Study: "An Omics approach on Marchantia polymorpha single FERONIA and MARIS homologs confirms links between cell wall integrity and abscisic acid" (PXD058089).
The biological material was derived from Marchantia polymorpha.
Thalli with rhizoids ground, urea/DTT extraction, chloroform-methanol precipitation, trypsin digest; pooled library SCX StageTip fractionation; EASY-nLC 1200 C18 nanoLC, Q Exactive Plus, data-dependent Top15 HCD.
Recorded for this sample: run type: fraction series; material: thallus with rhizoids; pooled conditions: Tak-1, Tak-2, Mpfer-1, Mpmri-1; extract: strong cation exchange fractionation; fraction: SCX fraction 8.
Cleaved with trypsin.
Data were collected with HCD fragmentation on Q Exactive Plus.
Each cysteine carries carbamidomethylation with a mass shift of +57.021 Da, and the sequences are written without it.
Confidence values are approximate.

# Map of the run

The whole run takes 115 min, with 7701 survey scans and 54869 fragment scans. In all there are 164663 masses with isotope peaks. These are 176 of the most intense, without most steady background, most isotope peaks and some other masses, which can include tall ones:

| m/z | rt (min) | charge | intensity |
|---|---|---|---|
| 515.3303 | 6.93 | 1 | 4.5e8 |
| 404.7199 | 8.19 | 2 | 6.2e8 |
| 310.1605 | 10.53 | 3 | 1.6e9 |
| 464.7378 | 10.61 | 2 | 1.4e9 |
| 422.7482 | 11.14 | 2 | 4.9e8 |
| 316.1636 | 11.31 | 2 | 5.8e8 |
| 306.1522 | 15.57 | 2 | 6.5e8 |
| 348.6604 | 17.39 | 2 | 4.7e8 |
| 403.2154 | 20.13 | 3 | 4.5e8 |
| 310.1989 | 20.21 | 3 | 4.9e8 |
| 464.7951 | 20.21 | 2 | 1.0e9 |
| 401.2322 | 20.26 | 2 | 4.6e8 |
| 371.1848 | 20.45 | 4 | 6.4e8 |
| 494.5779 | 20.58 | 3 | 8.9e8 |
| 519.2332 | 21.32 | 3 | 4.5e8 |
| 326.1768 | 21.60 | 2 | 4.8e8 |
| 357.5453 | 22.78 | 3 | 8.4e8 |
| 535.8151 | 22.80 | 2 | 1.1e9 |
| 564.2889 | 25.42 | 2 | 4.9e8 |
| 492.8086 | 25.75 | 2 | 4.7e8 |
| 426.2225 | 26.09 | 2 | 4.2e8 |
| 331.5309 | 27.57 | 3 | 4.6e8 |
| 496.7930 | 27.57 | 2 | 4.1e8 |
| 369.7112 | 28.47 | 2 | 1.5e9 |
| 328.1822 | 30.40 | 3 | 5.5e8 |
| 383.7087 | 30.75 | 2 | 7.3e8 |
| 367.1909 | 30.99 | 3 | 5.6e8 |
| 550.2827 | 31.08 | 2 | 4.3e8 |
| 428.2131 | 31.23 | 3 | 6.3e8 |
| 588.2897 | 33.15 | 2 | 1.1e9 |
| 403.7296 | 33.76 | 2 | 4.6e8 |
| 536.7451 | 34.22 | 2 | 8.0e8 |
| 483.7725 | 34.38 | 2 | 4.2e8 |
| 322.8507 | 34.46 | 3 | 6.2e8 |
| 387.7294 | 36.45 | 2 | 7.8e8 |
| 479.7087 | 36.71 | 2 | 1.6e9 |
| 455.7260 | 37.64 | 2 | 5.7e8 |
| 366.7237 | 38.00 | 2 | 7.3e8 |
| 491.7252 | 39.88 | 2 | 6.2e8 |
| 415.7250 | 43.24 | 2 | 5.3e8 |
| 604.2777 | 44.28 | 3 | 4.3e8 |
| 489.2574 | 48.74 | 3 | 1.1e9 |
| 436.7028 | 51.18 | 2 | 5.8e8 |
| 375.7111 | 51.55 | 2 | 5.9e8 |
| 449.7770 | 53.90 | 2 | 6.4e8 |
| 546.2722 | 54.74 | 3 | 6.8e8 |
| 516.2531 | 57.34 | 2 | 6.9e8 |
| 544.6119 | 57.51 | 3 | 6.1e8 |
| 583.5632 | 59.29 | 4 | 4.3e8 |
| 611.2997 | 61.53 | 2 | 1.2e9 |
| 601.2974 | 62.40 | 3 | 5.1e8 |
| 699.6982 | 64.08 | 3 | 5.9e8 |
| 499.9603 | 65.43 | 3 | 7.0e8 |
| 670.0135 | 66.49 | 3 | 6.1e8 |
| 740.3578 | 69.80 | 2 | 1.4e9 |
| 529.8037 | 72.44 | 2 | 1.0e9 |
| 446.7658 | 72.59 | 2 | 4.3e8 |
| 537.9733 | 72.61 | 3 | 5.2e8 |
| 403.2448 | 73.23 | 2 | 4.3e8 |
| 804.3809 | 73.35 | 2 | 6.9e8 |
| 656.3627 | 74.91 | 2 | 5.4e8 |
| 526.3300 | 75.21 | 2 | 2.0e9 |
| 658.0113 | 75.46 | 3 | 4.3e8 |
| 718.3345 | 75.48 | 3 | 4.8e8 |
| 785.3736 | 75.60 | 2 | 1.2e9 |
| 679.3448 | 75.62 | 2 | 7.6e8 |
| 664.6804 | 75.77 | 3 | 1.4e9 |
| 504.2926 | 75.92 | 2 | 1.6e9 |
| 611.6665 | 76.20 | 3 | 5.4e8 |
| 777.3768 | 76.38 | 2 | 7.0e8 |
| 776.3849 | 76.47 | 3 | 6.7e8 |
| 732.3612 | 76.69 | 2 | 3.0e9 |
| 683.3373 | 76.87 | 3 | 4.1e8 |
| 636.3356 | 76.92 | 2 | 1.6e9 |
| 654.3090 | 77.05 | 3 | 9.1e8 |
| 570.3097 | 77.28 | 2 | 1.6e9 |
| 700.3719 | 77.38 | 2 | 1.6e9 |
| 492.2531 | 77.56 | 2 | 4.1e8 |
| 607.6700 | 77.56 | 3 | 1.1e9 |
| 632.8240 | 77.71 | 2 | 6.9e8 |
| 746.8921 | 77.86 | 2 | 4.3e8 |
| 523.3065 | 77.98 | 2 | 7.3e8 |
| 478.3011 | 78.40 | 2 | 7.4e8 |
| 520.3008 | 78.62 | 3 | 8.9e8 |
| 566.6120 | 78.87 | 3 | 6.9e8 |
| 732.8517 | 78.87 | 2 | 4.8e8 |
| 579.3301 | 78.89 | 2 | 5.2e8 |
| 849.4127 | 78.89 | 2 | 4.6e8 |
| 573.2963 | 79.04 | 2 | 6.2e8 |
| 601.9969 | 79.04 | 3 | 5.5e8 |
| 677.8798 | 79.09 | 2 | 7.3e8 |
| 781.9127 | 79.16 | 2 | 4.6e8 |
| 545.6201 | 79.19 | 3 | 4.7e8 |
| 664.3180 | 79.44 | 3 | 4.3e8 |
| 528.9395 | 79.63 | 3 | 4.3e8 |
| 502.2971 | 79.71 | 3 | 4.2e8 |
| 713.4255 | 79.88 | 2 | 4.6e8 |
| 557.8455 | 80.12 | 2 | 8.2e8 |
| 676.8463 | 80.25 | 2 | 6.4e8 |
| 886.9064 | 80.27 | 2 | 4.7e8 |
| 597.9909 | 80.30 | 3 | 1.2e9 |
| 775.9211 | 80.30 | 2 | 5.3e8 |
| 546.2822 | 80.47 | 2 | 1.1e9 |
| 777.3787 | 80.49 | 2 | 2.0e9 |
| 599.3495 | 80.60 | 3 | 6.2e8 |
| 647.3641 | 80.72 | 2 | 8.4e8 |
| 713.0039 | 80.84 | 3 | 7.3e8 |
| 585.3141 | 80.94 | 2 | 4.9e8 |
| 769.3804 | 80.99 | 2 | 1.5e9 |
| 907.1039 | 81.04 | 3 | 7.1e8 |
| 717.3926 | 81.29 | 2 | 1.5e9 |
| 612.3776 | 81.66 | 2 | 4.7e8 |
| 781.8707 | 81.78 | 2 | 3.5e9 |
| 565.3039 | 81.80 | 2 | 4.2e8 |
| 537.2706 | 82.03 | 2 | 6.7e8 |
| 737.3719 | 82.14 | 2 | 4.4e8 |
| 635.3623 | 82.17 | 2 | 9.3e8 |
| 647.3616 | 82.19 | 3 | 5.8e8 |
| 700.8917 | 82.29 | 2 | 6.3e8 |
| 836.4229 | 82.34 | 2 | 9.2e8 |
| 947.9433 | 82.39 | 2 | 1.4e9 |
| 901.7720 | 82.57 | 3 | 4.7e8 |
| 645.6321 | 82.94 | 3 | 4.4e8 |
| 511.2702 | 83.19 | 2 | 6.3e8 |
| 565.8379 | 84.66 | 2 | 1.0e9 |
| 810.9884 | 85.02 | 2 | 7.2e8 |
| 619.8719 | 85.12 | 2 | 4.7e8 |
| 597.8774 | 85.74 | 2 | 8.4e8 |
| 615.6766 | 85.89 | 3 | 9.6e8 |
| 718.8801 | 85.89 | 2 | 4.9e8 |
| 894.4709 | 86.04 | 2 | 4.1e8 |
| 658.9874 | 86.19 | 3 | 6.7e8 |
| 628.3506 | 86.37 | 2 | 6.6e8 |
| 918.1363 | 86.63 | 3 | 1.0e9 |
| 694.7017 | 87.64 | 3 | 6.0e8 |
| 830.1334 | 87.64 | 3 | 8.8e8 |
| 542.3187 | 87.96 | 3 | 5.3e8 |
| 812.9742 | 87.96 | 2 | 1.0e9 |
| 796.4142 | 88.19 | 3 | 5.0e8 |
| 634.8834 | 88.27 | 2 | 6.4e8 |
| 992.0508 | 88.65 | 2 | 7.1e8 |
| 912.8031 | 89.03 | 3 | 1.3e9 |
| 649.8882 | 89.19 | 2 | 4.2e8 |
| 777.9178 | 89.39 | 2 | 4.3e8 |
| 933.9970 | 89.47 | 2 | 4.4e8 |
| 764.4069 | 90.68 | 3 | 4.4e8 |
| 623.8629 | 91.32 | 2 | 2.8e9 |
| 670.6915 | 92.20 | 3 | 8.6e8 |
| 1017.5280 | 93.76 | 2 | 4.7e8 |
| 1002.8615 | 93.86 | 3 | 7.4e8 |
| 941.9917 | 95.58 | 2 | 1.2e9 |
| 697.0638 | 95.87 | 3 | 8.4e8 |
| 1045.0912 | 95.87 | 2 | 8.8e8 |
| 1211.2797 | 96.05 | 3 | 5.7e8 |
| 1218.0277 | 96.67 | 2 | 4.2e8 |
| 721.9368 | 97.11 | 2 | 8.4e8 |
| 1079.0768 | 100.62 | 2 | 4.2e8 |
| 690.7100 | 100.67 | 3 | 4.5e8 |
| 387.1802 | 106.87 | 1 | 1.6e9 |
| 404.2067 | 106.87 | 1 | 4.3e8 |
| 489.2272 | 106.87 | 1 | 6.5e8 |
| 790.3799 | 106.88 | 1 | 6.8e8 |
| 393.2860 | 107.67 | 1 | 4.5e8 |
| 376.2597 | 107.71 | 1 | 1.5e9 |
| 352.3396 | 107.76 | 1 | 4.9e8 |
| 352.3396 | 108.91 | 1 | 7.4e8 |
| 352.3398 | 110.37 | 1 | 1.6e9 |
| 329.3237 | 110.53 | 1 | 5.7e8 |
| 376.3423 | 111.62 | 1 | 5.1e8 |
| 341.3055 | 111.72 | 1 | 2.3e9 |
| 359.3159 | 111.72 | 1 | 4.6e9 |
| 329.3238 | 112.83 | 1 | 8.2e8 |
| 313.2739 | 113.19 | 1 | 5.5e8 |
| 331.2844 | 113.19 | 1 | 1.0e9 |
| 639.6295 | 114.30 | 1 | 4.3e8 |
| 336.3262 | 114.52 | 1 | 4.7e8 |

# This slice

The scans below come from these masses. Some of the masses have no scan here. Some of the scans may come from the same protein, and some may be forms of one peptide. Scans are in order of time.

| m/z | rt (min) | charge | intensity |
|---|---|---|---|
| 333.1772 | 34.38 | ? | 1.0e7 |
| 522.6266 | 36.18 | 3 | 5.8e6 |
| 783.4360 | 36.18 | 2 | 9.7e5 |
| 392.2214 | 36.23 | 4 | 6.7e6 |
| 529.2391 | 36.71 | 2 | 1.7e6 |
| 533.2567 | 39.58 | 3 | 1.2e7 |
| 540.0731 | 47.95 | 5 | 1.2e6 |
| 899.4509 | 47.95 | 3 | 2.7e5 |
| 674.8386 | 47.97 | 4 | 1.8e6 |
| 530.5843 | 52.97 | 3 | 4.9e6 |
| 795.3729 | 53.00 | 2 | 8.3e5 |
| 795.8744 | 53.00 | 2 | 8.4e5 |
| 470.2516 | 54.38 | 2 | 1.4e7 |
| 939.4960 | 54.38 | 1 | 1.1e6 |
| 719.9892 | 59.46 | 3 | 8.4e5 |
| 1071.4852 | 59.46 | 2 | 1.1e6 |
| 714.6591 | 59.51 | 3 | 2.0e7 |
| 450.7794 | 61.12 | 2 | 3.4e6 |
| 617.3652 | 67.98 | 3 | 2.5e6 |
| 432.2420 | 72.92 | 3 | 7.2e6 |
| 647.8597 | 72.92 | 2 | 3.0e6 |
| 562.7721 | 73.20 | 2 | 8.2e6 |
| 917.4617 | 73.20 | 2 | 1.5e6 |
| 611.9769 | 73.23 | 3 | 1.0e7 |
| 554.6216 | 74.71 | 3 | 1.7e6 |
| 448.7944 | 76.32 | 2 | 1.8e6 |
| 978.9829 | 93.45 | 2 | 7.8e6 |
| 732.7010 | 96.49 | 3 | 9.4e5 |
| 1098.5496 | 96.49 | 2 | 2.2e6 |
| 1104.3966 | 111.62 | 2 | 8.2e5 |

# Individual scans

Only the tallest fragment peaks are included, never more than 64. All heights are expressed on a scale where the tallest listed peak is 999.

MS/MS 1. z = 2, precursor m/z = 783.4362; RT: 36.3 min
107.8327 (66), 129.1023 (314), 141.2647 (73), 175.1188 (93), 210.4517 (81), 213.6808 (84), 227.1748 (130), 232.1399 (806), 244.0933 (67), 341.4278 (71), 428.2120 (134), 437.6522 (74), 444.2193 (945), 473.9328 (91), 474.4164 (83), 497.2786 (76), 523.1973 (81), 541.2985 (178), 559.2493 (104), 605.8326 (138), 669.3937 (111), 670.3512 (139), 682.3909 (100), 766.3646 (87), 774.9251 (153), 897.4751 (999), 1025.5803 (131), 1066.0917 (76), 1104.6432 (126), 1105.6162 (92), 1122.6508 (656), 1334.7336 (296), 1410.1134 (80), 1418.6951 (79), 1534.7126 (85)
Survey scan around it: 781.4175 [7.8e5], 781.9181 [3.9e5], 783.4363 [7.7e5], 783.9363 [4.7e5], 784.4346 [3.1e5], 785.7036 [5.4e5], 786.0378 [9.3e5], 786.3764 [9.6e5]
Peak annotations: y1 (175.1188) | y2 (232.1399) | y4 (444.2193) | y5 (559.2493) | y8 (897.4751) | y9 (1025.5803) | y11^2 (605.8326) | y12^2 (670.3512) | b2 (227.1748) | b5 (541.2985) | b6 (669.3937) | b10 (1122.6508) | b12 (1334.7336) | b10-H2O (1104.6432) | b10-NH3 (1105.6162) | prec-NH3^2 (774.9251) | int. EN (244.0933) | int. LENA (428.2120)
First choice: ILENAKPLKDPDGR
Match probability: 99%

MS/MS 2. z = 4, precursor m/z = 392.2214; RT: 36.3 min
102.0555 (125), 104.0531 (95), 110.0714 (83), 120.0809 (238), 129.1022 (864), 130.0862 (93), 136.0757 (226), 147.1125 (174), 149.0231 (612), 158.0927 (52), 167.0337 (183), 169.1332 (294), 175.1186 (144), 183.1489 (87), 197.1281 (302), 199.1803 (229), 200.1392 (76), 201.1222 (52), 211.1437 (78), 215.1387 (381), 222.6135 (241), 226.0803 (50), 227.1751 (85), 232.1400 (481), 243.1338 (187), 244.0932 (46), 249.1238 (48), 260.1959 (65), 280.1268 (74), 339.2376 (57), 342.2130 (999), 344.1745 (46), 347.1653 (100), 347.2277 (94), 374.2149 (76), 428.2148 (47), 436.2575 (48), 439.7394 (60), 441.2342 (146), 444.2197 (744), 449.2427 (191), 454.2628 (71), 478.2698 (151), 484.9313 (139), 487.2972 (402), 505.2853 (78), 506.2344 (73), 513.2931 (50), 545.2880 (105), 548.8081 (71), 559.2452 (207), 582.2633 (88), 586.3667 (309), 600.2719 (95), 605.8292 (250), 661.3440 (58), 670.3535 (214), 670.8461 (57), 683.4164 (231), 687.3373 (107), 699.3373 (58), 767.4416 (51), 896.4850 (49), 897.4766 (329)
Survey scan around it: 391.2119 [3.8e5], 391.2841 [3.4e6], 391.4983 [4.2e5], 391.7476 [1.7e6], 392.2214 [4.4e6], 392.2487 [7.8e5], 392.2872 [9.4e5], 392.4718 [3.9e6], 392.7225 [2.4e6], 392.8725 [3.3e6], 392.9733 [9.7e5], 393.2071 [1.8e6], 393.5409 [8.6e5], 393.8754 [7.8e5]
The same neutral mass as scan 1, in a different charge state and at about the same time. Shared peaks include that scan's b2, y1, y2, y4, y5, y8, y11^2 and y12^2.
Peak annotations: y1 (175.1186) | y2 (232.1400) | y3 (347.1653) | y4 (444.2197) | y4^2 (222.6135) | y5 (559.2452) | y5^2 (280.1268) | y6 (687.3373) | y6^2 (344.1745) | y8 (897.4766) | y8^2 (449.2427) | y9^2 (513.2931) | y10^2 (548.8081) | y11^2 (605.8292) | y12^2 (670.3535) | y13^3 (484.9313) | b2 (227.1751) | y1-NH3 (158.0927) | y12-H2O^2 (661.3440) | a2 (199.1803) | int. KPL (339.2376) | int. LENA (428.2148) | int. PLKD (454.2628) | E immonium (102.0555)
First choice: ILENAKPLKDPDGR
Match probability: 99%
Likely also present: SDRPGSVMSLK, 3+, precursor 392.87. Ions: y1 (147.1125) | y2 (260.1959) | y3 (347.2277) | y4 (478.2698) | b6 (600.2719) | b7 (699.3373)

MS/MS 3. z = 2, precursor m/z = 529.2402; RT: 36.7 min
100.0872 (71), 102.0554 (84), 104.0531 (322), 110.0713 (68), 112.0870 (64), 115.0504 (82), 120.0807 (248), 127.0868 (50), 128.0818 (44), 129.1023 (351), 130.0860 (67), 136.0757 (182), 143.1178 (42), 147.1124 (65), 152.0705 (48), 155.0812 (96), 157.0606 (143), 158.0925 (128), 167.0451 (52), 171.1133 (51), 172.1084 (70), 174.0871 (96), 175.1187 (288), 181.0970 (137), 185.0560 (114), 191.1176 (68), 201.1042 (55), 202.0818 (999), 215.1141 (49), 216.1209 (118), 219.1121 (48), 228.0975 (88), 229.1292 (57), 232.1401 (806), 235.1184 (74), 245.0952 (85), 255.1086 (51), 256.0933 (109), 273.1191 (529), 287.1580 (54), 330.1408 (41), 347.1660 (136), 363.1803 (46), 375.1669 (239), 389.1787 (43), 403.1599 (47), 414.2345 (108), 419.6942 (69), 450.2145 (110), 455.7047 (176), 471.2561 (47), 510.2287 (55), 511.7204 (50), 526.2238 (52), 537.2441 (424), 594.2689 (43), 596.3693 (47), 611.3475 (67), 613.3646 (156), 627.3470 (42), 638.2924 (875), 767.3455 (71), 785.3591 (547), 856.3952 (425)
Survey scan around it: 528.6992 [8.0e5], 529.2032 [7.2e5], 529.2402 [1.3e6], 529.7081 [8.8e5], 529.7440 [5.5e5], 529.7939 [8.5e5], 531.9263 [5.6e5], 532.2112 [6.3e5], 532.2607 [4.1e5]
Peak annotations: y1 (175.1187) | y2 (232.1401) | y3 (363.1803) | y4 (450.2145) | y5 (537.2441) | y6 (638.2924) | y7 (785.3591) | y8 (856.3952) | b2 (202.0818) | b3 (273.1191) | y1-NH3 (158.0925) | y2-NH3 (215.1141) | y7-H2O (767.3455) | y8-H2O^2 (419.6942) | b2-NH3 (185.0560) | b3-H2O (255.1086) | b3-NH3 (256.0933) | b4-NH3 (403.1599) | a2 (174.0871) | int. AF-CO (191.1176) | int. AF (219.1121) | M immonium (104.0531) | R-NH3 immonium (112.0870) | F immonium (120.0807)
First choice: SNAFTSSMGR
Match probability: 99%

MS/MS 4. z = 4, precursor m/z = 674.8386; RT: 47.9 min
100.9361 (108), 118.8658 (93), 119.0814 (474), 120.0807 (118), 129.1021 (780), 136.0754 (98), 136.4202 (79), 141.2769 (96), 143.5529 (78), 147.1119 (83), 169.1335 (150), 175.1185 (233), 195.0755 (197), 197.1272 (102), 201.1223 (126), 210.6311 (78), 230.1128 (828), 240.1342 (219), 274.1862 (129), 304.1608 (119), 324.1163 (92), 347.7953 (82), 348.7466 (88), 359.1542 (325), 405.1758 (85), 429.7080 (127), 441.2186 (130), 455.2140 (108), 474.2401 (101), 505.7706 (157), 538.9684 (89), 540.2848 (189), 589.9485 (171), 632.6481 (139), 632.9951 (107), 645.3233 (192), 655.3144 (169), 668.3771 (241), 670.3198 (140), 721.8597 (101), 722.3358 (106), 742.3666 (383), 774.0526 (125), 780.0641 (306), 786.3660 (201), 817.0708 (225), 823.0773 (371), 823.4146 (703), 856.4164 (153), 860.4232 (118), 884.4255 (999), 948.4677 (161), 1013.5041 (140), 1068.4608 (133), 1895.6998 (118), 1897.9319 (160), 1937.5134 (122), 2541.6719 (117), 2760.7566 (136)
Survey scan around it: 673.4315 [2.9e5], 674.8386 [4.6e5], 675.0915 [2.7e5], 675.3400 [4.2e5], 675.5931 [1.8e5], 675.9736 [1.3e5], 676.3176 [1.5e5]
Peak annotations: y1 (175.1185) | y2 (304.1608) | y3 (441.2186) | y4 (540.2848) | y5 (668.3771) | y8^2 (505.7706) | y13^2 (786.3660) | y15^2 (884.4255) | y15^3 (589.9485) | y16^2 (948.4677) | y16^3 (632.6481) | y19^3 (742.3666) | y20^3 (780.0641) | y21^3 (823.0773) | b2 (230.1128) | b3 (359.1542) | b13^2 (721.8597) | b4-NH3 (455.2140) | int. PV-CO (169.1335) | int. PV (197.1272) | int. TV (201.1223) | y21^3 13C (823.4146)
First choice: TQELTVEKPVESTEDDQVKVHER
Match probability: 99%

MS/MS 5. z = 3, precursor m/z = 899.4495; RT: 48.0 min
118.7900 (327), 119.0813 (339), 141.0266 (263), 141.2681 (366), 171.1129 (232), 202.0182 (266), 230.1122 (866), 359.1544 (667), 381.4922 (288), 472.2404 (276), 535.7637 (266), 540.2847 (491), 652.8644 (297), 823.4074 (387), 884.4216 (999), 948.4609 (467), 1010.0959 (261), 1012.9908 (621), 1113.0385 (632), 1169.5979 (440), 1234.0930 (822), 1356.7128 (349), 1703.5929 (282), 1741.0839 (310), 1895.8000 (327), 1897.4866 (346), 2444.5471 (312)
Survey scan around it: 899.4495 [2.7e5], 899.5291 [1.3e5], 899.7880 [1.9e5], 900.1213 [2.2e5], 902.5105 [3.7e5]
The same neutral mass as scan 4, in a different charge state and at about the same time. Shared peaks include scan 4's b2, b3, y4, y15^2 and y16^2.
Peak annotations: y4 (540.2847) | y15^2 (884.4216) | y16^2 (948.4609) | y17^2 (1012.9908) | y19^2 (1113.0385) | y20^2 (1169.5979) | y21^2 (1234.0930) | b2 (230.1122) | b3 (359.1544) | b4 (472.2404)
First choice: TQELTVEKPVESTEDDQVKVHER
Match probability: 90%

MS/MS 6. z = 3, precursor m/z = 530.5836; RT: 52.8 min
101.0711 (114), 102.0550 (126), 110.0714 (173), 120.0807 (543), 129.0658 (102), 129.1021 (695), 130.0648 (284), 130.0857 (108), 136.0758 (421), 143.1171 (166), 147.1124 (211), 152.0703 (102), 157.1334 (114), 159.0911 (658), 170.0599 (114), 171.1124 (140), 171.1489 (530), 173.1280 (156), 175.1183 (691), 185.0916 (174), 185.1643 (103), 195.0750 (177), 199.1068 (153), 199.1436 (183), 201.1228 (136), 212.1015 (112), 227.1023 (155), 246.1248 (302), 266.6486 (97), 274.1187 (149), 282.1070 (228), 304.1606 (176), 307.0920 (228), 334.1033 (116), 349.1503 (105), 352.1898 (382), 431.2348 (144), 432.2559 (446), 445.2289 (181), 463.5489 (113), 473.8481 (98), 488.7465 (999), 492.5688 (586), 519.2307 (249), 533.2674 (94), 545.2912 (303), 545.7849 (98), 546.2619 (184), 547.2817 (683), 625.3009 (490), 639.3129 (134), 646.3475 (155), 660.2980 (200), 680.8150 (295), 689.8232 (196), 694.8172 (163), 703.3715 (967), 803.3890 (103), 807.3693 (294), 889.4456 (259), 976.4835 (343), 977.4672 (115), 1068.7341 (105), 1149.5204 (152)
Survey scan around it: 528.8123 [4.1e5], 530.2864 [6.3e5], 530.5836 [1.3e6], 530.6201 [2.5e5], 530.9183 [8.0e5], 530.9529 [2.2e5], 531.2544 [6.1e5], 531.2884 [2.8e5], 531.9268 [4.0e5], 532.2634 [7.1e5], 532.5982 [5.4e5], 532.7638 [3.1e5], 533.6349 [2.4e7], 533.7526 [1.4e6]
Peak annotations: y1 (175.1183) | y2 (304.1606) | y3 (432.2559) | y4 (547.2817) | y5 (646.3475) | y6 (703.3715) | y6^2 (352.1898) | y7 (889.4456) | y7^2 (445.2289) | y8 (976.4835) | y8^2 (488.7465) | y9^2 (545.2912) | y10^2 (625.3009) | y11^2 (689.8232) | y12^3 (492.5688) | b2 (212.1015) | y11-H2O^2 (680.8150) | b2-NH3 (195.0750) | int. LS-CO (173.1280) | int. PE-CO (199.1068) | int. LS (201.1228) | int. PE (227.1023) | int. CL-CO (246.1248) | int. CL (274.1187) | E immonium (102.0550) | W immonium (159.0911)
First choice: NPECLSWGVDKER
Match probability: 99%
Likely also present: VVLKDVQFNDQQR, 3+, precursor 530.29. Ions: b2 (199.1436) | y3 (431.2348) | y4 (546.2619) | y6 (807.3693) | y9 (1149.5204)

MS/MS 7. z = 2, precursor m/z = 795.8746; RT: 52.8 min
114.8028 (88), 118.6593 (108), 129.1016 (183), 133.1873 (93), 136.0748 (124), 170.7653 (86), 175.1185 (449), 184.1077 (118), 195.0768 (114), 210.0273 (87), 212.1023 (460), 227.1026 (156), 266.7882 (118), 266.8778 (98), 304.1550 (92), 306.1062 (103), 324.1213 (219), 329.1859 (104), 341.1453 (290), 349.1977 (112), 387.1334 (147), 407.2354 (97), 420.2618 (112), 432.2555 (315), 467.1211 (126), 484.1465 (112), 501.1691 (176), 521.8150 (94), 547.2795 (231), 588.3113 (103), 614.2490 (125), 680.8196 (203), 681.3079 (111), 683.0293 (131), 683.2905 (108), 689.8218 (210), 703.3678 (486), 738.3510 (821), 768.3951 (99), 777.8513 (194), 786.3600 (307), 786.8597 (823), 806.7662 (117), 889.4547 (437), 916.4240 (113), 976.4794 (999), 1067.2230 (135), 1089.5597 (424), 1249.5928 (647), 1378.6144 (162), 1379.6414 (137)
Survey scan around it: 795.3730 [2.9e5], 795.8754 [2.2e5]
Peak annotations: y1 (175.1185) | y3 (432.2555) | y4 (547.2795) | y6 (703.3678) | y7 (889.4547) | y8 (976.4794) | y9 (1089.5597) | y10 (1249.5928) | y11^2 (689.8218) | y12^2 (738.3510) | b2 (212.1023) | b3 (341.1453) | b4 (501.1691) | b5 (614.2490) | y11-H2O^2 (680.8196) | y11-NH3^2 (681.3079) | b2-NH3 (195.0768) | b3-NH3 (324.1213) | b4-NH3 (484.1465) | b6-H2O (683.2905) | a2 (184.1077) | prec-H2O^2 (786.3600) | prec-NH3^2 (786.8597) | int. PE (227.1026) | int. PEC (387.1334)
First choice: NPECLSWGVDKER at M+1
Match probability: 99%

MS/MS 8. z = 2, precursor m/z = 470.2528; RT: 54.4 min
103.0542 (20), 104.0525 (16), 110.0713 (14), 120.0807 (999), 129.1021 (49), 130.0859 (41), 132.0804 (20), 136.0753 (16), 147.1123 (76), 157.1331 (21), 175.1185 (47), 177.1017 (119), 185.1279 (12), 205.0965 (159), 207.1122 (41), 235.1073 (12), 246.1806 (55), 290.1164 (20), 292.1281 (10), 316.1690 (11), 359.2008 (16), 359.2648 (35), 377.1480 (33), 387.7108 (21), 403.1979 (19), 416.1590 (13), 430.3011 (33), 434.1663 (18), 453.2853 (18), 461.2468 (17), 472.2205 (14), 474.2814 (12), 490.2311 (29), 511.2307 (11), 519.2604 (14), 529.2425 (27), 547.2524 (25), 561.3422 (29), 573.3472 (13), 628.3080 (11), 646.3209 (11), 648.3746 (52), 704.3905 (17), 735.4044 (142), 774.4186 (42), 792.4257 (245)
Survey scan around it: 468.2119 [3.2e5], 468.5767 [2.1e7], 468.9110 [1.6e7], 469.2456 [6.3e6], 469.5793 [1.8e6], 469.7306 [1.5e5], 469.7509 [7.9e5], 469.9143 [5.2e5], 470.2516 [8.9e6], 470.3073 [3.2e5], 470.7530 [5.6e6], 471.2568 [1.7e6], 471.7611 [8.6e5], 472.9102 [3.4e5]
Peak annotations: y1 (147.1123) | y2 (246.1806) | y3 (359.2648) | y4 (430.3011) | y5 (561.3422) | y6 (648.3746) | y7 (735.4044) | y8 (792.4257) | b2 (205.0965) | b3 (292.1281) | y1-H2O (129.1021) | y1-NH3 (130.0859) | y7-H2O^2 (359.2008) | y8-H2O (774.4186) | y8-H2O^2 (387.7108) | a2 (177.1017) | prec-H2O^2 (461.2468) | int. AL-CO (157.1331) | int. AL (185.1279) | int. SMA (290.1164) | int. MAL (316.1690) | int. SSMA (377.1480) | int. SMAL (403.1979) | M immonium (104.0525) | F immonium (120.0807)
First choice: FGSSMALVK
Match probability: 99%

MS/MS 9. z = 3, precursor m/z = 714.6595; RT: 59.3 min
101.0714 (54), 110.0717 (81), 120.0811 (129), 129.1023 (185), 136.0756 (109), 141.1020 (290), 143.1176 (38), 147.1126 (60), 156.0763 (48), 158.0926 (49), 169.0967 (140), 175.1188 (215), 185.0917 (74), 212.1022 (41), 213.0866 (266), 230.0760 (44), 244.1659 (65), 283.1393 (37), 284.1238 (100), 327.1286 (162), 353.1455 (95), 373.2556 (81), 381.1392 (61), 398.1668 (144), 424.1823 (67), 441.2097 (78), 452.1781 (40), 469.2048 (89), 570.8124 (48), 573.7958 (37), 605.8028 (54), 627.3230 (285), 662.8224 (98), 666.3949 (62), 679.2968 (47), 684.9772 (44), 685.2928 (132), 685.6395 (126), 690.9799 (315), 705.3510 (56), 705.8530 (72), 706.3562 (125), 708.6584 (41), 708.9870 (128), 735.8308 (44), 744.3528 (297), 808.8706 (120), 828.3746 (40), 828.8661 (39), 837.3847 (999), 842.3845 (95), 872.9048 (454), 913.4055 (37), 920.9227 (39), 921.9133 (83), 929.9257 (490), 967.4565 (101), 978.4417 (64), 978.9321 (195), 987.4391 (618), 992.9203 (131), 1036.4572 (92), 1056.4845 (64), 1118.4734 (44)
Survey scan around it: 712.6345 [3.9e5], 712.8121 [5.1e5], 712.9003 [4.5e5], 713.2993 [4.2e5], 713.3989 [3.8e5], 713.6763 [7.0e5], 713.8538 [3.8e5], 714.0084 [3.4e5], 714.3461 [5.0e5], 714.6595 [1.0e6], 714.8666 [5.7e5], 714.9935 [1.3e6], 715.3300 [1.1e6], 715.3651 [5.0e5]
Peak annotations: y1 (175.1188) | y5 (627.3230) | y8 (967.4565) | y10^2 (605.8028) | y11^2 (662.8224) | y12^2 (744.3528) | y13^2 (808.8706) | y14^2 (837.3847) | y15^2 (872.9048) | y16^2 (929.9257) | y17^2 (987.4391) | y18^3 (690.9799) | b2 (169.0967) | b3 (284.1238) | b4 (398.1668) | b5 (469.2048) | y1-NH3 (158.0926) | y14-H2O^2 (828.3746) | y14-NH3^2 (828.8661) | y16-H2O^2 (920.9227) | y17-H2O^2 (978.4417) | y17-NH3^2 (978.9321) | b4-NH3 (381.1392) | b5-NH3 (452.1781) | a2 (141.1020) | a5 (441.2097) | prec-H2O^3 (708.6584) | prec-NH3^3 (708.9870) | int. PD-CO (185.0917) | int. PD (213.0866) | int. DN (230.0760) | int. PDN (327.1286) | Q immonium (101.0714) | F immonium (120.0811) | Y immonium (136.0756)
First choice: APDNAGEYNSRPQDTGFFR
Match probability: 99%

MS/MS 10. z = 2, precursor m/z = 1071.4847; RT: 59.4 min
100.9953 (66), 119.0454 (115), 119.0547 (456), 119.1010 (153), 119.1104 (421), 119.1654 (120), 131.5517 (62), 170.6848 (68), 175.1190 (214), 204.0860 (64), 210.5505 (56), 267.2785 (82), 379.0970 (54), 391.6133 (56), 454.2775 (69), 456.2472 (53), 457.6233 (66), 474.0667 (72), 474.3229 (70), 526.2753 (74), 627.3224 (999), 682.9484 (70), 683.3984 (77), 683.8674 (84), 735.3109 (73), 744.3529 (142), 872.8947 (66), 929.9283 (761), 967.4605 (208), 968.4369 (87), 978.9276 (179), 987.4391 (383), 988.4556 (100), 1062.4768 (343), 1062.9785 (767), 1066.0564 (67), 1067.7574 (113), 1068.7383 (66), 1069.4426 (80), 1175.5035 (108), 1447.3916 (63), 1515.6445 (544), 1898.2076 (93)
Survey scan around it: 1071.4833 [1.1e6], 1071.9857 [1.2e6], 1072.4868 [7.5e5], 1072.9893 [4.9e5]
Same neutral mass as scan 9, in a different charge state and at about the same time. The peaks in common include scan 9's y1, y5, y8, y12^2, y15^2, y16^2 and y17^2.
Peak annotations: y1 (175.1190) | y4 (526.2753) | y5 (627.3224) | y8 (967.4605) | y12^2 (744.3529) | y15^2 (872.8947) | y16^2 (929.9283) | y17^2 (987.4391) | b11 (1175.5035) | b14 (1515.6445) | y17-NH3^2 (978.9276) | prec-H2O^2 (1062.4768) | prec-NH3^2 (1062.9785)
First choice: APDNAGEYNSRPQDTGFFR
Match probability: 90%

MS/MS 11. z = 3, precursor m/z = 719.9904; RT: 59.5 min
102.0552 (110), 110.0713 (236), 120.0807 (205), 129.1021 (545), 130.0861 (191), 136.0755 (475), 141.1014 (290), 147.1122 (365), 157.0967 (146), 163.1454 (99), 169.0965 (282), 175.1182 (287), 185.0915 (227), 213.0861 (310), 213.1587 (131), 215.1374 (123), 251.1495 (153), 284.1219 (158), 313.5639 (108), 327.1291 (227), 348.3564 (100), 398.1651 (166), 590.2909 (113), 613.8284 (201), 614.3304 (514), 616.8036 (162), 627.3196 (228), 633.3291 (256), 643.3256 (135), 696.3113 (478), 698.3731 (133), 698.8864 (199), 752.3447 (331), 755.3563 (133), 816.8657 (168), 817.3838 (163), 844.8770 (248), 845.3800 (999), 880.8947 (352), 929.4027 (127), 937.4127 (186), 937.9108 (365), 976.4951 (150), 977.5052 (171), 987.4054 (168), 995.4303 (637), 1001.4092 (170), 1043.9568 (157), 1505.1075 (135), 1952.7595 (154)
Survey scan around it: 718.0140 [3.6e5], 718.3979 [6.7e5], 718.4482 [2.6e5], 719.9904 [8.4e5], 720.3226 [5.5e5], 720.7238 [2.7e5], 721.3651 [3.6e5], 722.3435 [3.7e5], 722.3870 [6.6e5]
Against scan 9, this peptide measures about 15.99 Da heavier. Recurring here: scan 9's b2, b3, b4, y1 and y5. Shifted by that mass, divided by the ion's charge: scan 9's y12^2 to 752.3447, y13^2 to 816.8657, y14^2 to 845.3800, y15^2 to 880.8947, y16^2 to 937.9108.
Peak annotations: y1 (175.1182) | y5 (627.3196) | y12^2 (752.3447) | y13^2 (816.8657) | y14^2 (845.3800) | y15^2 (880.8947) | y16^2 (937.9108) | y17^2 (995.4303) | y18^2 (1043.9568) | y18^3 (696.3113) | b2 (169.0965) | b3 (284.1219) | b4 (398.1651) | y16-NH3^2 (929.4027) | a2 (141.1014) | int. PD-CO (185.0915) | int. PD (213.0861) | int. PDN (327.1291) | E immonium (102.0552) | F immonium (120.0807) | Y immonium (136.0755)
First choice: APDNAGEYNSRP[+15.9949]QDTGFFR
Match probability: 65%

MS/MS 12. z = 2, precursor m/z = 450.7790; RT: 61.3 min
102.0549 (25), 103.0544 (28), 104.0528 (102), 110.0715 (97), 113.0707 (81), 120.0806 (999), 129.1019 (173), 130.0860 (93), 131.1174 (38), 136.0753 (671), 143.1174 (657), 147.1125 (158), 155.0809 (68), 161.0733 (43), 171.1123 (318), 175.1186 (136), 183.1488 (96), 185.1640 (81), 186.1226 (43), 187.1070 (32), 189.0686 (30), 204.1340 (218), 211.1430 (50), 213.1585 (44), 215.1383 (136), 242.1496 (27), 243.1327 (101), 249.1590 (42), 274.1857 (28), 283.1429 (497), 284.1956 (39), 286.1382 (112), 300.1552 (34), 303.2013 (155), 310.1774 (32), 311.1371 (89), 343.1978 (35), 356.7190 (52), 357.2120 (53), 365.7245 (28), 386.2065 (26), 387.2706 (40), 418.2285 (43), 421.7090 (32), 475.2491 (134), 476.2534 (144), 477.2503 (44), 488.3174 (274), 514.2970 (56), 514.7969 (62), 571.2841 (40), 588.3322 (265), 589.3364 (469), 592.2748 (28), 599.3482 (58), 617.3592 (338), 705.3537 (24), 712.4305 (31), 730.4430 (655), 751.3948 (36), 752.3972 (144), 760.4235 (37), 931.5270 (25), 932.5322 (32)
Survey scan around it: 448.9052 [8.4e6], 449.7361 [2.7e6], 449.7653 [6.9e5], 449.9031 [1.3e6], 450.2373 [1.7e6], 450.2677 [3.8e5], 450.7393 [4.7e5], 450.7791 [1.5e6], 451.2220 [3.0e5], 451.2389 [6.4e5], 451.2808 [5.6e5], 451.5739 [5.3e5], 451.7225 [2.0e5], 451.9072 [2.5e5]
Peak annotations: y1 (175.1186) | y2 (274.1857) | y3 (387.2706) | y4 (488.3174) | y5 (617.3592) | y6 (730.4430) | y6^2 (365.7245) | b2 (171.1123) | b3 (284.1956) | y5-H2O (599.3482) | y6-H2O (712.4305) | y6-H2O^2 (356.7190) | y6-NH3^2 (357.2120) | a2 (143.1174) | E immonium (102.0549)
First choice: AVLETLVR
Match probability: 99%
Likely also present: FYLGDVGK, 2+, precursor 449.74. Ions: y1 (147.1125) | y2 (204.1340) | y3 (303.2013) | b2 (311.1371) | y4 (418.2285) | y5 (475.2491) | y6 (588.3322) | y7 (751.3948)

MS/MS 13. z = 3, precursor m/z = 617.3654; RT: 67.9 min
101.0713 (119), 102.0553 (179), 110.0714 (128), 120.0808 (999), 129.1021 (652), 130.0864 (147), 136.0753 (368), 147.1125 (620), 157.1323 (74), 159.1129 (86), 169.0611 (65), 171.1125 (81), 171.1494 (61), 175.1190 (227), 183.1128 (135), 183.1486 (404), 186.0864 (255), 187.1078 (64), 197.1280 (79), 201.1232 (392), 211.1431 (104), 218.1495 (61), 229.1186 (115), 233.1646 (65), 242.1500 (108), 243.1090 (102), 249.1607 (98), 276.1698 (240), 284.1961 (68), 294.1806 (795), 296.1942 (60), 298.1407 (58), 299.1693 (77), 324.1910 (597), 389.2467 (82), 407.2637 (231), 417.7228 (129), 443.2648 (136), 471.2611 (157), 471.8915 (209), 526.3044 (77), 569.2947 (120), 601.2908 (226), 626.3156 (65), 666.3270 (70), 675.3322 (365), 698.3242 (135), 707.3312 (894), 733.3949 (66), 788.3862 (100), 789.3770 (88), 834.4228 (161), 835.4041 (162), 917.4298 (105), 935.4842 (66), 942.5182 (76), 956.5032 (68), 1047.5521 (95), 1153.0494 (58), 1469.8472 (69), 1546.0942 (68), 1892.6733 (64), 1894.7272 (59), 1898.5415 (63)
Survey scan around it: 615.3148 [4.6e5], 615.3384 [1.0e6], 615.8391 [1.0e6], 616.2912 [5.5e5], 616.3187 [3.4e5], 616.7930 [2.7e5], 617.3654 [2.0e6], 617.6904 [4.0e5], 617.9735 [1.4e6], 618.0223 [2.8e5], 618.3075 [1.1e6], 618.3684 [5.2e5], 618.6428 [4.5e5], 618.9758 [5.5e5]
Peak annotations: no assignments
First choice: unknown

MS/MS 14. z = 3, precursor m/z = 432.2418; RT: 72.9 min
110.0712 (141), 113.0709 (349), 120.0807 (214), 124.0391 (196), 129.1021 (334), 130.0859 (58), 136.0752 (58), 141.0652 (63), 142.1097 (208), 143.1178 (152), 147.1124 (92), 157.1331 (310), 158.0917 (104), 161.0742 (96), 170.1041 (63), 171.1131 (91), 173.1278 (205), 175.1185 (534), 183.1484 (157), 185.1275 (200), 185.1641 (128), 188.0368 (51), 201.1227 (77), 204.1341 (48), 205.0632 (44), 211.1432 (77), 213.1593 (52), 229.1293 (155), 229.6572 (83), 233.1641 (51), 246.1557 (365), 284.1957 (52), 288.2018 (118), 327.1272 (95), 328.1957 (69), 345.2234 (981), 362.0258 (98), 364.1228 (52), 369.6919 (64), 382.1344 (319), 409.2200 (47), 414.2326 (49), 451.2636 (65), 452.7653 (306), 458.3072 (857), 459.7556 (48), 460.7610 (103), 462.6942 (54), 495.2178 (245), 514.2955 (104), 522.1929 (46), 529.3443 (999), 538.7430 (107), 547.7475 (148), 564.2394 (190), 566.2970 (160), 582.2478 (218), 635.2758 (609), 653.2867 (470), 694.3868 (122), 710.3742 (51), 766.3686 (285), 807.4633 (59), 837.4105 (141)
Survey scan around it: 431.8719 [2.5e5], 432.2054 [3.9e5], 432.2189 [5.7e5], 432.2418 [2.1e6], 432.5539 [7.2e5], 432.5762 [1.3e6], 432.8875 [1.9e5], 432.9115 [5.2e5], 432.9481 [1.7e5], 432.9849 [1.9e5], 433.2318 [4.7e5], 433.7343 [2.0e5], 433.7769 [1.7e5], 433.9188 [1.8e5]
Peak annotations: y1 (175.1185) | y2 (246.1557) | y3 (345.2234) | y4 (458.3072) | y4^2 (229.6572) | y5 (529.3443) | b3 (382.1344) | b4 (495.2178) | b5 (582.2478) | b6 (653.2867) | b7 (766.3686) | b8 (837.4105) | y1-NH3 (158.0917) | y2-NH3 (229.1293) | y3-NH3 (328.1957) | b3-H2O (364.1228) | b5-H2O (564.2394) | b6-H2O (635.2758) | int. VA-CO (143.1178) | int. AI-CO (157.1331) | int. VA (171.1131) | int. LS-CO (173.1278) | int. AI (185.1275) | int. LV-CO (185.1641) | int. LS (201.1227) | int. LV (213.1593) | int. ALV (284.1957) | int. HLSA (409.2200) | H immonium (110.0712)
First choice: DEHLSAIALVAR
Match probability: 99%

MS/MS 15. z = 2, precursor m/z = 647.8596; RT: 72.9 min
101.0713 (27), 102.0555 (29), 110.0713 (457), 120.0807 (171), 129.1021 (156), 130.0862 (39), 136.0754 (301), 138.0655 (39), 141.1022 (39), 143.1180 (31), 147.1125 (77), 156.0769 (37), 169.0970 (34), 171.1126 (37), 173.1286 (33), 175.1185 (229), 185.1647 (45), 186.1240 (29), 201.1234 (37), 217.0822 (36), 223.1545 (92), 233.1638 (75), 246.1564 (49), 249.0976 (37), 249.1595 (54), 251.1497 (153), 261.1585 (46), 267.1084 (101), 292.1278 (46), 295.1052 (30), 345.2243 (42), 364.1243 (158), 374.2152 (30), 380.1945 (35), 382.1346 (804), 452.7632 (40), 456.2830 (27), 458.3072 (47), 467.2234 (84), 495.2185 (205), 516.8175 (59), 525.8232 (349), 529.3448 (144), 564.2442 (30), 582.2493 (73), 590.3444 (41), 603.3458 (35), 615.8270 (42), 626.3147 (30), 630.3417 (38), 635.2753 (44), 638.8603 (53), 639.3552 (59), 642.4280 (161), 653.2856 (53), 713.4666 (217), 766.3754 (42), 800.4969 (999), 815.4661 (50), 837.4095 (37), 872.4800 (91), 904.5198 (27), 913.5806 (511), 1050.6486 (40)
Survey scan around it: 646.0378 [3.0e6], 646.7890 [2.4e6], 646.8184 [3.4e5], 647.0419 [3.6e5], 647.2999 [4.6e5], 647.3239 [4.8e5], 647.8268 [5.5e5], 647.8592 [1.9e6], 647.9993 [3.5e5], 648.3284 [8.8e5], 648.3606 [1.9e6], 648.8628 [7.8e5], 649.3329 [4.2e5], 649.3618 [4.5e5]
Same neutral mass as scan 14, in a different charge state and at about the same time. Shared peaks include that scan's b6, b7, b8, y1, y2, y3, y4 and y5.
Peak annotations: y1 (175.1185) | y2 (246.1564) | y3 (345.2243) | y4 (458.3072) | y5 (529.3448) | y6 (642.4280) | y7 (713.4666) | y8 (800.4969) | y9 (913.5806) | y10 (1050.6486) | y10^2 (525.8232) | y11^2 (590.3444) | b3 (382.1346) | b4 (495.2185) | b5 (582.2493) | b6 (653.2856) | b7 (766.3754) | b8 (837.4095) | y10-H2O^2 (516.8175) | b3-H2O (364.1243) | b5-H2O (564.2442) | b6-H2O (635.2753) | a2 (217.0822) | a4 (467.2234) | int. VA-CO (143.1180) | int. VA (171.1126) | int. LS-CO (173.1286) | int. LS (201.1234) | int. HL-CO (223.1545) | int. EH-H2O (249.0976) | int. HL (251.1497) | int. EH (267.1084) | int. EHL (380.1945) | E immonium (102.0555) | H immonium (110.0713)
First choice: DEHLSAIALVAR
Match probability: 99%

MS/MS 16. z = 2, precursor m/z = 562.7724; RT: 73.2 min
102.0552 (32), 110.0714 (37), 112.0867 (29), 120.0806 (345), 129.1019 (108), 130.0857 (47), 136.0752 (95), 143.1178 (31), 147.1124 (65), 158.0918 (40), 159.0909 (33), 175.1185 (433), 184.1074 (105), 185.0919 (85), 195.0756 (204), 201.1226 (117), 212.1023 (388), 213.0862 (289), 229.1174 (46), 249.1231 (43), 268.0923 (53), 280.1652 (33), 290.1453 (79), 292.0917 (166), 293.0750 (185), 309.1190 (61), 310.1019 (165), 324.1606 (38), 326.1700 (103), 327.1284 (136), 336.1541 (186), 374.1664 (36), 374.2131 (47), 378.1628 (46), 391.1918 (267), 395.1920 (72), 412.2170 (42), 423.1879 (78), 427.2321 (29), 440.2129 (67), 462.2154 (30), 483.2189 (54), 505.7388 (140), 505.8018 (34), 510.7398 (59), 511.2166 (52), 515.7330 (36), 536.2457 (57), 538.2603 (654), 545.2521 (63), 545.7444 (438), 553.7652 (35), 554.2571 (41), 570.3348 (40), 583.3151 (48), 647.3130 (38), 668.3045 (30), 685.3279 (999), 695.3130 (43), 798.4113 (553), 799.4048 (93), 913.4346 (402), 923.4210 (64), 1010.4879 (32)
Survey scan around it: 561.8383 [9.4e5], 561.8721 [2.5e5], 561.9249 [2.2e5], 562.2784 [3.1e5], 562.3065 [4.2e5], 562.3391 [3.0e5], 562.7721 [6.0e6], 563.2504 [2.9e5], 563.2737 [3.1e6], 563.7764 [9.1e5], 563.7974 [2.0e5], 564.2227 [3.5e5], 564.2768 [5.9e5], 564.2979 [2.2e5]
Peak annotations: y1 (175.1185) | y2 (290.1453) | y3 (391.1918) | y4 (538.2603) | y5 (685.3279) | y6 (798.4113) | y7 (913.4346) | y8 (1010.4879) | b2 (212.1023) | b3 (327.1284) | b4 (440.2129) | y1-NH3 (158.0918) | y3-NH3 (374.1664) | y5-NH3 (668.3045) | b2-NH3 (195.0756) | b3-H2O (309.1190) | b3-NH3 (310.1019) | b4-NH3 (423.1879) | a2 (184.1074) | a4 (412.2170) | prec-H2O^2 (553.7652) | prec-NH3^2 (554.2571) | int. PD-CO (185.0919) | int. DI-CO (201.1226) | int. PD (213.0862) | int. DI (229.1174) | int. FT (249.1231) | int. PDI (326.1700) | int. FFTD (511.2166) | R-NH3 immonium (112.0867) | F immonium (120.0806)
First choice: NPDIFFTDR
Match probability: 99%

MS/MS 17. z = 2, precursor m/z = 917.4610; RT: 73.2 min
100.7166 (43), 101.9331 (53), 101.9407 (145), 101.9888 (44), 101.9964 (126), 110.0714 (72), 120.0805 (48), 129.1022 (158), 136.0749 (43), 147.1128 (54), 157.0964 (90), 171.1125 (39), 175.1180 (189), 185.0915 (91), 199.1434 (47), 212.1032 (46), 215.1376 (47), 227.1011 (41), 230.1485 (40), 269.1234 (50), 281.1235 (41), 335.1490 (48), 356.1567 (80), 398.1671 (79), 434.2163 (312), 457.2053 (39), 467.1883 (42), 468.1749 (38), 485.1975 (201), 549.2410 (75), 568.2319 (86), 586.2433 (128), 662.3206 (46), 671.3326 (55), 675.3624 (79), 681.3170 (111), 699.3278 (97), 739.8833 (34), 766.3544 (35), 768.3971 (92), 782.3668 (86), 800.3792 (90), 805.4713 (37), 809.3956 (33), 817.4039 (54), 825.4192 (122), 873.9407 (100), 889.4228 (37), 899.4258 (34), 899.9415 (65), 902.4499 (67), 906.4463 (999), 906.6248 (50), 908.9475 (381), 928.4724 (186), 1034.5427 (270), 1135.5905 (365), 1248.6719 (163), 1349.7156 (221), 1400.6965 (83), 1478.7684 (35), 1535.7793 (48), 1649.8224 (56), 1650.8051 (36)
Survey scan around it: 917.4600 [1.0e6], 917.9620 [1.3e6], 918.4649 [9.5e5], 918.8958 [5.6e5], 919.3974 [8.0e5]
Peak annotations: y1 (175.1180) | y2 (335.1490) | y3 (434.2163) | y4 (549.2410) | y5 (662.3206) | y6 (809.3956) | y7 (906.4463) | y8 (1034.5427) | y9 (1135.5905) | y10 (1248.6719) | y11 (1349.7156) | y11^2 (675.3624) | y12 (1478.7684) | y12^2 (739.8833) | y13 (1535.7793) | y13^2 (768.3971) | y14 (1649.8224) | y14^2 (825.4192) | y15^2 (873.9407) | b2 (185.0915) | b4 (356.1567) | b5 (485.1975) | b6 (586.2433) | b7 (699.3278) | b8 (800.3792) | b9 (928.4724) | b13 (1400.6965) | y7-NH3 (889.4228) | b3-H2O (281.1235) | b5-H2O (467.1883) | b5-NH3 (468.1749) | b6-H2O (568.2319) | b7-H2O (681.3170) | b8-H2O (782.3668) | a2 (157.0964) | a5 (457.2053) | a7 (671.3326) | prec-NH3^2 (908.9475) | int. PN (212.1032) | int. TL (215.1376) | int. TK (230.1485) | int. PNG (269.1234) | int. PNGE (398.1671) | F immonium (120.0805)
First choice: SPNGETLTKPFLDVCR
Match probability: 99%

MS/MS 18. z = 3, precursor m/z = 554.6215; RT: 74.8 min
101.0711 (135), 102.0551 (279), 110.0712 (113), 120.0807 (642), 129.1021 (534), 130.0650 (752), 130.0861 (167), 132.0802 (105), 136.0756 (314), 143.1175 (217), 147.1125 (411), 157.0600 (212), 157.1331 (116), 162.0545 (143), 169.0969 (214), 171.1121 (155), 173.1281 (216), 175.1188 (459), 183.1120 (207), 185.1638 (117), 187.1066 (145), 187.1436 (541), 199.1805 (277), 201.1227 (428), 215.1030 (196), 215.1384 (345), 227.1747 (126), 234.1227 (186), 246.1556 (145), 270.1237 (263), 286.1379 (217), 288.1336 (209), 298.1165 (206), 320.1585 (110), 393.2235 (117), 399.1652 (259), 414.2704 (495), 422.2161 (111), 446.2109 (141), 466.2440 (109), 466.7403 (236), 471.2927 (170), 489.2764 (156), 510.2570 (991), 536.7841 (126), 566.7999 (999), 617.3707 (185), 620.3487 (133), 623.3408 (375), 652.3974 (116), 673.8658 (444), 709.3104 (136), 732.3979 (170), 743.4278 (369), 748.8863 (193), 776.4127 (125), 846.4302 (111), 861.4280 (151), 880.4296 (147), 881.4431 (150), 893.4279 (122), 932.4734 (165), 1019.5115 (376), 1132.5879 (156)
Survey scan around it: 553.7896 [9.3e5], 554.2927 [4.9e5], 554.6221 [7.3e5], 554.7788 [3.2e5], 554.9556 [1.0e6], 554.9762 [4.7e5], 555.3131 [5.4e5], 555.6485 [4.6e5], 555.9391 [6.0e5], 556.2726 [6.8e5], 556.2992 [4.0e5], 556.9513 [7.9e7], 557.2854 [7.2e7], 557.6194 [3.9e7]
Peak annotations: y1 (175.1188) | y4 (489.2764) | y5 (617.3707) | y6 (732.3979) | y8 (932.4734) | y8^2 (466.7403) | y9 (1019.5115) | y9^2 (510.2570) | y10 (1132.5879) | y10^2 (566.7999) | y11^2 (623.3408) | y12^2 (673.8658) | y7-H2O^2 (422.2161) | b2-H2O (298.1165) | b3-H2O (399.1652) | a1 (102.0551) | a2 (288.1336)
First choice: EWTLLSAEDKNSLR
Match probability: 99%

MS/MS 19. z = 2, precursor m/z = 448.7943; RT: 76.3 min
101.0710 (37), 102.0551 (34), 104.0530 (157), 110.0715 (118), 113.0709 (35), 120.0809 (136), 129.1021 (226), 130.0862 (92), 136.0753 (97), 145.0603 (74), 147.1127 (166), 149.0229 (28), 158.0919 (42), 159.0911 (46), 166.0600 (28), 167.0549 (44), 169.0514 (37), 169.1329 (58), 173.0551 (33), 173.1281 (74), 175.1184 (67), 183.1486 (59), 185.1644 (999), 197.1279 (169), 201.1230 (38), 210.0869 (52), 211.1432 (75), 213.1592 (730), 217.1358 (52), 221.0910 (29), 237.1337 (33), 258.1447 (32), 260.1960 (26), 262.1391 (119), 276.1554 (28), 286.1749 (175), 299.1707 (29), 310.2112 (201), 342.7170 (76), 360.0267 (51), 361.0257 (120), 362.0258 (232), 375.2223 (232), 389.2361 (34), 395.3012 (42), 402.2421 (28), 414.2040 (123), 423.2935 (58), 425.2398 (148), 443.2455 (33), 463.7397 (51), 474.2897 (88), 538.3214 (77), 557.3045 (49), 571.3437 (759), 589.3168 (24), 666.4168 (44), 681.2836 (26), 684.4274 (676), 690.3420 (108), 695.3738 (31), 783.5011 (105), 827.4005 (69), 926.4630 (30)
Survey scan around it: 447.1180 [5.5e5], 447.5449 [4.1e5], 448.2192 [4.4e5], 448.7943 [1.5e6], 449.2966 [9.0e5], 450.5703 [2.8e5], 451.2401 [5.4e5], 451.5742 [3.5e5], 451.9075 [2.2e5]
Peak annotations: y1 (147.1127) | y2 (262.1391) | y3 (375.2223) | y4 (474.2897) | y5 (571.3437) | y5^2 (286.1749) | y6 (684.4274) | y6^2 (342.7170) | y7 (783.5011) | b2 (213.1592) | b4 (423.2935) | y1-H2O (129.1021) | y1-NH3 (130.0862) | y6-H2O (666.4168) | a2 (185.1644) | a4 (395.3012) | int. PV-CO (169.1329) | int. LP-CO (183.1486) | int. PV (197.1279) | int. LP (211.1432) | int. VLP (310.2112) | int. PVID (425.2398)
First choice: LVLPVIDK
Match probability: 99%

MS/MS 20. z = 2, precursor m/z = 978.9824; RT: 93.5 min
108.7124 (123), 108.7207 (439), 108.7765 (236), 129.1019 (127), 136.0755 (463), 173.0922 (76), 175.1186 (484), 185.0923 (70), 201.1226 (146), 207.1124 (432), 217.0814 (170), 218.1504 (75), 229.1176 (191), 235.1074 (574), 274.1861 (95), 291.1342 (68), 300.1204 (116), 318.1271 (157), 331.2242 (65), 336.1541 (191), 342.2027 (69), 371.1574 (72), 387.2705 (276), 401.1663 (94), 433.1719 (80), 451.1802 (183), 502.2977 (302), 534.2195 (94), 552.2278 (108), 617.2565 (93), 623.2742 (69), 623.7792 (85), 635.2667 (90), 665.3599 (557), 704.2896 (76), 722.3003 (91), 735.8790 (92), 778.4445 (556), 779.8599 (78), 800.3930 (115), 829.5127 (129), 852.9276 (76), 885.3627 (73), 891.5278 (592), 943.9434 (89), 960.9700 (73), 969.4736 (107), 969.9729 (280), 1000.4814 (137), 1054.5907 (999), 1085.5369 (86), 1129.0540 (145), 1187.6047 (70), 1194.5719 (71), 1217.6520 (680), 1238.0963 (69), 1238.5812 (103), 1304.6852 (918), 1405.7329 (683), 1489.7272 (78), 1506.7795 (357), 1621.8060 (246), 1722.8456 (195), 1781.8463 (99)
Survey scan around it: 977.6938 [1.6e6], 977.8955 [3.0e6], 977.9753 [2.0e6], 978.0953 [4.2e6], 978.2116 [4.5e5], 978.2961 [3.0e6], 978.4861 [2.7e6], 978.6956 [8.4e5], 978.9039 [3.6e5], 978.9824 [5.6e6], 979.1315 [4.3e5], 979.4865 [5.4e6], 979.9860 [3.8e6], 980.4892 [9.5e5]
Peak annotations: y1 (175.1186) | y2 (274.1861) | y3 (387.2705) | y4 (502.2977) | y5 (665.3599) | y6 (778.4445) | y7 (891.5278) | y8 (1054.5907) | y9 (1217.6520) | y10 (1304.6852) | y11 (1405.7329) | y12 (1506.7795) | y13 (1621.8060) | y14 (1722.8456) | b2 (235.1074) | b3 (336.1541) | b4 (451.1802) | b5 (552.2278) | y14-H2O^2 (852.9276) | b4-H2O (433.1719) | b5-H2O (534.2195) | b6-H2O (635.2667) | b7-H2O (722.3003) | b8-H2O (885.3627) | a2 (207.1124) | prec-H2O^2 (969.9729) | int. AT (173.0922) | int. DI-CO (201.1226) | int. TD (217.0814) | int. DI (229.1176) | int. TDT-H2O (300.1204) | int. TDT (318.1271) | Y immonium (136.0755)
First choice: YATDTTSYYLLYDIVR
Match probability: 99%

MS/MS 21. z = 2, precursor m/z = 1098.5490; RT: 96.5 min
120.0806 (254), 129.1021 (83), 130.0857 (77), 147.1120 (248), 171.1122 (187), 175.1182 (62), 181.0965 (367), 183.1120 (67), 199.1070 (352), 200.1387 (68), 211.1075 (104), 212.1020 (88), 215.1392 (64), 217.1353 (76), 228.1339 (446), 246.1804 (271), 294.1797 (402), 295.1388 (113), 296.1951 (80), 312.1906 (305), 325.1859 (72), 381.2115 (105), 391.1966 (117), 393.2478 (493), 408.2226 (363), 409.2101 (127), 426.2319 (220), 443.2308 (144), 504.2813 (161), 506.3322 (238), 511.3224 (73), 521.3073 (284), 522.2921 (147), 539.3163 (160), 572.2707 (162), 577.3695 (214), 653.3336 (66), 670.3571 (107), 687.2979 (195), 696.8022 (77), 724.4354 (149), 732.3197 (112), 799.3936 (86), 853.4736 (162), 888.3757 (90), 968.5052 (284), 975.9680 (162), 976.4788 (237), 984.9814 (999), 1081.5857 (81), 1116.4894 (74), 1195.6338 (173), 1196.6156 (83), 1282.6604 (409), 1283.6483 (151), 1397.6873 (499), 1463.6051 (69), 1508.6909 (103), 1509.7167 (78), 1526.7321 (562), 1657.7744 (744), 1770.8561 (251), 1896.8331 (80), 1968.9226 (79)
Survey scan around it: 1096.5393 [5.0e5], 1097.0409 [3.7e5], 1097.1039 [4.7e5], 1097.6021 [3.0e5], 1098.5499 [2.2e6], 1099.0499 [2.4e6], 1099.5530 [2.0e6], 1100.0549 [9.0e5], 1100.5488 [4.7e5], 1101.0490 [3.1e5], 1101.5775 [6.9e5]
Peak annotations: y1 (147.1120) | y2 (246.1804) | y3 (393.2478) | y4 (506.3322) | y5 (577.3695) | y6 (724.4354) | y7 (853.4736) | y8 (968.5052) | y9 (1081.5857) | y10 (1195.6338) | y11 (1282.6604) | y12 (1397.6873) | y13 (1526.7321) | y14 (1657.7744) | y15 (1770.8561) | y17^2 (984.9814) | b2 (228.1339) | b3 (325.1859) | b4 (426.2319) | b5 (539.3163) | b6 (670.3571) | b7 (799.3936) | y1-H2O (129.1021) | y1-NH3 (130.0857) | y13-NH3 (1509.7167) | y17-H2O^2 (975.9680) | b2-NH3 (211.1075) | b4-H2O (408.2226) | b4-NH3 (409.2101) | b5-H2O (521.3073) | b5-NH3 (522.2921) | b6-NH3 (653.3336) | a2 (200.1387) | a5 (511.3224) | int. PT-CO (171.1122) | int. PT-H2O (181.0965) | int. PT (199.1070) | int. NP (212.1020) | int. TL (215.1392) | int. PTL-H2O (294.1797) | int. PTL (312.1906) | int. PTLM (443.2308) | int. PTLME (572.2707) | int. PTLMED (687.2979) | F immonium (120.0806)
First choice: LNPTLMEDSNLDEFALFVK
Match probability: 99%

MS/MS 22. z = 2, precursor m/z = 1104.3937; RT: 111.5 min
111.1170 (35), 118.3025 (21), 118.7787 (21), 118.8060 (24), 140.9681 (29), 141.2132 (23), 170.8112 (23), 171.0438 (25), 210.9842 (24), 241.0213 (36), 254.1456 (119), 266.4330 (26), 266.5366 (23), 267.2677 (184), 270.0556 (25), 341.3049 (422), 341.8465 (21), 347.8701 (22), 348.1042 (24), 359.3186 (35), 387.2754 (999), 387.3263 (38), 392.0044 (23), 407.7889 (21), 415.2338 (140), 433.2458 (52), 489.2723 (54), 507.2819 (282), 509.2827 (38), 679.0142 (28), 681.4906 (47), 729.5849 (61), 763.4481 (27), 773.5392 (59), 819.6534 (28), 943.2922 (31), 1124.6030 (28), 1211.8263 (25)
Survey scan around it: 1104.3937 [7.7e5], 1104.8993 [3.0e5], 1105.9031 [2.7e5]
Peak annotations: no assignments
First choice: no reliable match

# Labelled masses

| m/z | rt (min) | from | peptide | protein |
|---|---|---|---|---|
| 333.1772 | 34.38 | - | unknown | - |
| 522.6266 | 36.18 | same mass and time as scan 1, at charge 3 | ILENAKPLKDPDGR | Beta-amylase (A0A2R6W5H9) |
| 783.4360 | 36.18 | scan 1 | ILENAKPLKDPDGR | Beta-amylase (A0A2R6W5H9) |
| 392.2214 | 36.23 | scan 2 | ILENAKPLKDPDGR | Beta-amylase (A0A2R6W5H9) |
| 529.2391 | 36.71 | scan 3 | SNAFTSSMGR | Exportin-4 (A0AAF6BUI1) |
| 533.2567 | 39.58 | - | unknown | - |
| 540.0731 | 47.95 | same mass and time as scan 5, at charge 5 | TQELTVEKPVESTEDDQVKVHER | Beta-amylase (A0A2R6W5H9) |
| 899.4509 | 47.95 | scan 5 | TQELTVEKPVESTEDDQVKVHER | Beta-amylase (A0A2R6W5H9) |
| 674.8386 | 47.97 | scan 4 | TQELTVEKPVESTEDDQVKVHER | Beta-amylase (A0A2R6W5H9) |
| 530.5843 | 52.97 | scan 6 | NPECLSWGVDKER | Beta-amylase (A0A2R6W5H9) |
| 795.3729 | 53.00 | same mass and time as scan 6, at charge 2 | NPECLSWGVDKER | Beta-amylase (A0A2R6W5H9) |
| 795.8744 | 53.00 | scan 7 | NPECLSWGVDKER at M+1 | Beta-amylase (A0A2R6W5H9) |
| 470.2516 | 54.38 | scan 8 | FGSSMALVK | Glycolipid transfer protein domain-containing protein (A0A2R6WCN2) |
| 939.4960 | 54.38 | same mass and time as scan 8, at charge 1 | FGSSMALVK | Glycolipid transfer protein domain-containing protein (A0A2R6WCN2) |
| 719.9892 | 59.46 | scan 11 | APDNAGEYNSRP[+15.9949]QDTGFFR (uncertain) | Beta-amylase (A0A2R6W5H9), if the peptide is right |
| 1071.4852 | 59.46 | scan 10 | APDNAGEYNSRPQDTGFFR | Beta-amylase (A0A2R6W5H9) |
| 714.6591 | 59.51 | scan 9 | APDNAGEYNSRPQDTGFFR | Beta-amylase (A0A2R6W5H9) |
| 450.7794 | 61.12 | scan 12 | AVLETLVR | Exportin-4 (A0AAF6BUI1) |
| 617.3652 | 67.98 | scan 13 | unknown | - |
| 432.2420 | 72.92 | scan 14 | DEHLSAIALVAR | Exportin-4 (A0AAF6BUI1) |
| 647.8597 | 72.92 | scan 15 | DEHLSAIALVAR | Exportin-4 (A0AAF6BUI1) |
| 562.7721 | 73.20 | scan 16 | NPDIFFTDR | Beta-amylase (A0A2R6W5H9) |
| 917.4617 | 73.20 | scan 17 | SPNGETLTKPFLDVCR | Glycolipid transfer protein domain-containing protein (A0A2R6WCN2) |
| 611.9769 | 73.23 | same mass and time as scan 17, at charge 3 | SPNGETLTKPFLDVCR | Glycolipid transfer protein domain-containing protein (A0A2R6WCN2) |
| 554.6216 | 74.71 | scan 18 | EWTLLSAEDKNSLR | Exportin-4 (A0AAF6BUI1) |
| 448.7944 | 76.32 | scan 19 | LVLPVIDK | Glycolipid transfer protein domain-containing protein (A0A2R6WCN2) |
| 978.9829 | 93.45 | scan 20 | YATDTTSYYLLYDIVR | Glycolipid transfer protein domain-containing protein (A0A2R6WCN2) |
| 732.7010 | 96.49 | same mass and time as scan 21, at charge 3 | LNPTLMEDSNLDEFALFVK | Beta-amylase (A0A2R6W5H9) |
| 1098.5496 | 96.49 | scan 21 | LNPTLMEDSNLDEFALFVK | Beta-amylase (A0A2R6W5H9) |
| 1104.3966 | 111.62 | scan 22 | unknown | - |

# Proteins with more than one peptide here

- Scans 1, 2, 4, 5, 6, 7, 9, 10, 16 and 21: 6 peptides of Beta-amylase (MARPO_0147s0005, A0A2R6W5H9). These scans cover residues 96-118, 236-244, 249-261, 350-368, 514-527 and 537-555 of its 563 residues. Scan 11 may belong here too.
- Scans 3, 12, 14, 15 and 18: 4 peptides of Exportin-4 (Mp_6g21410, A0AAF6BUI1). These scans cover residues 88-101, 269-278, 522-533 and 704-711 of its 1193 residues.
- Scans 8, 17, 19 and 20: 4 peptides of Glycolipid transfer protein domain-containing protein (MARPO_0109s0041, A0A2R6WCN2). These scans cover residues 18-50 and 64-79 of its 201 residues.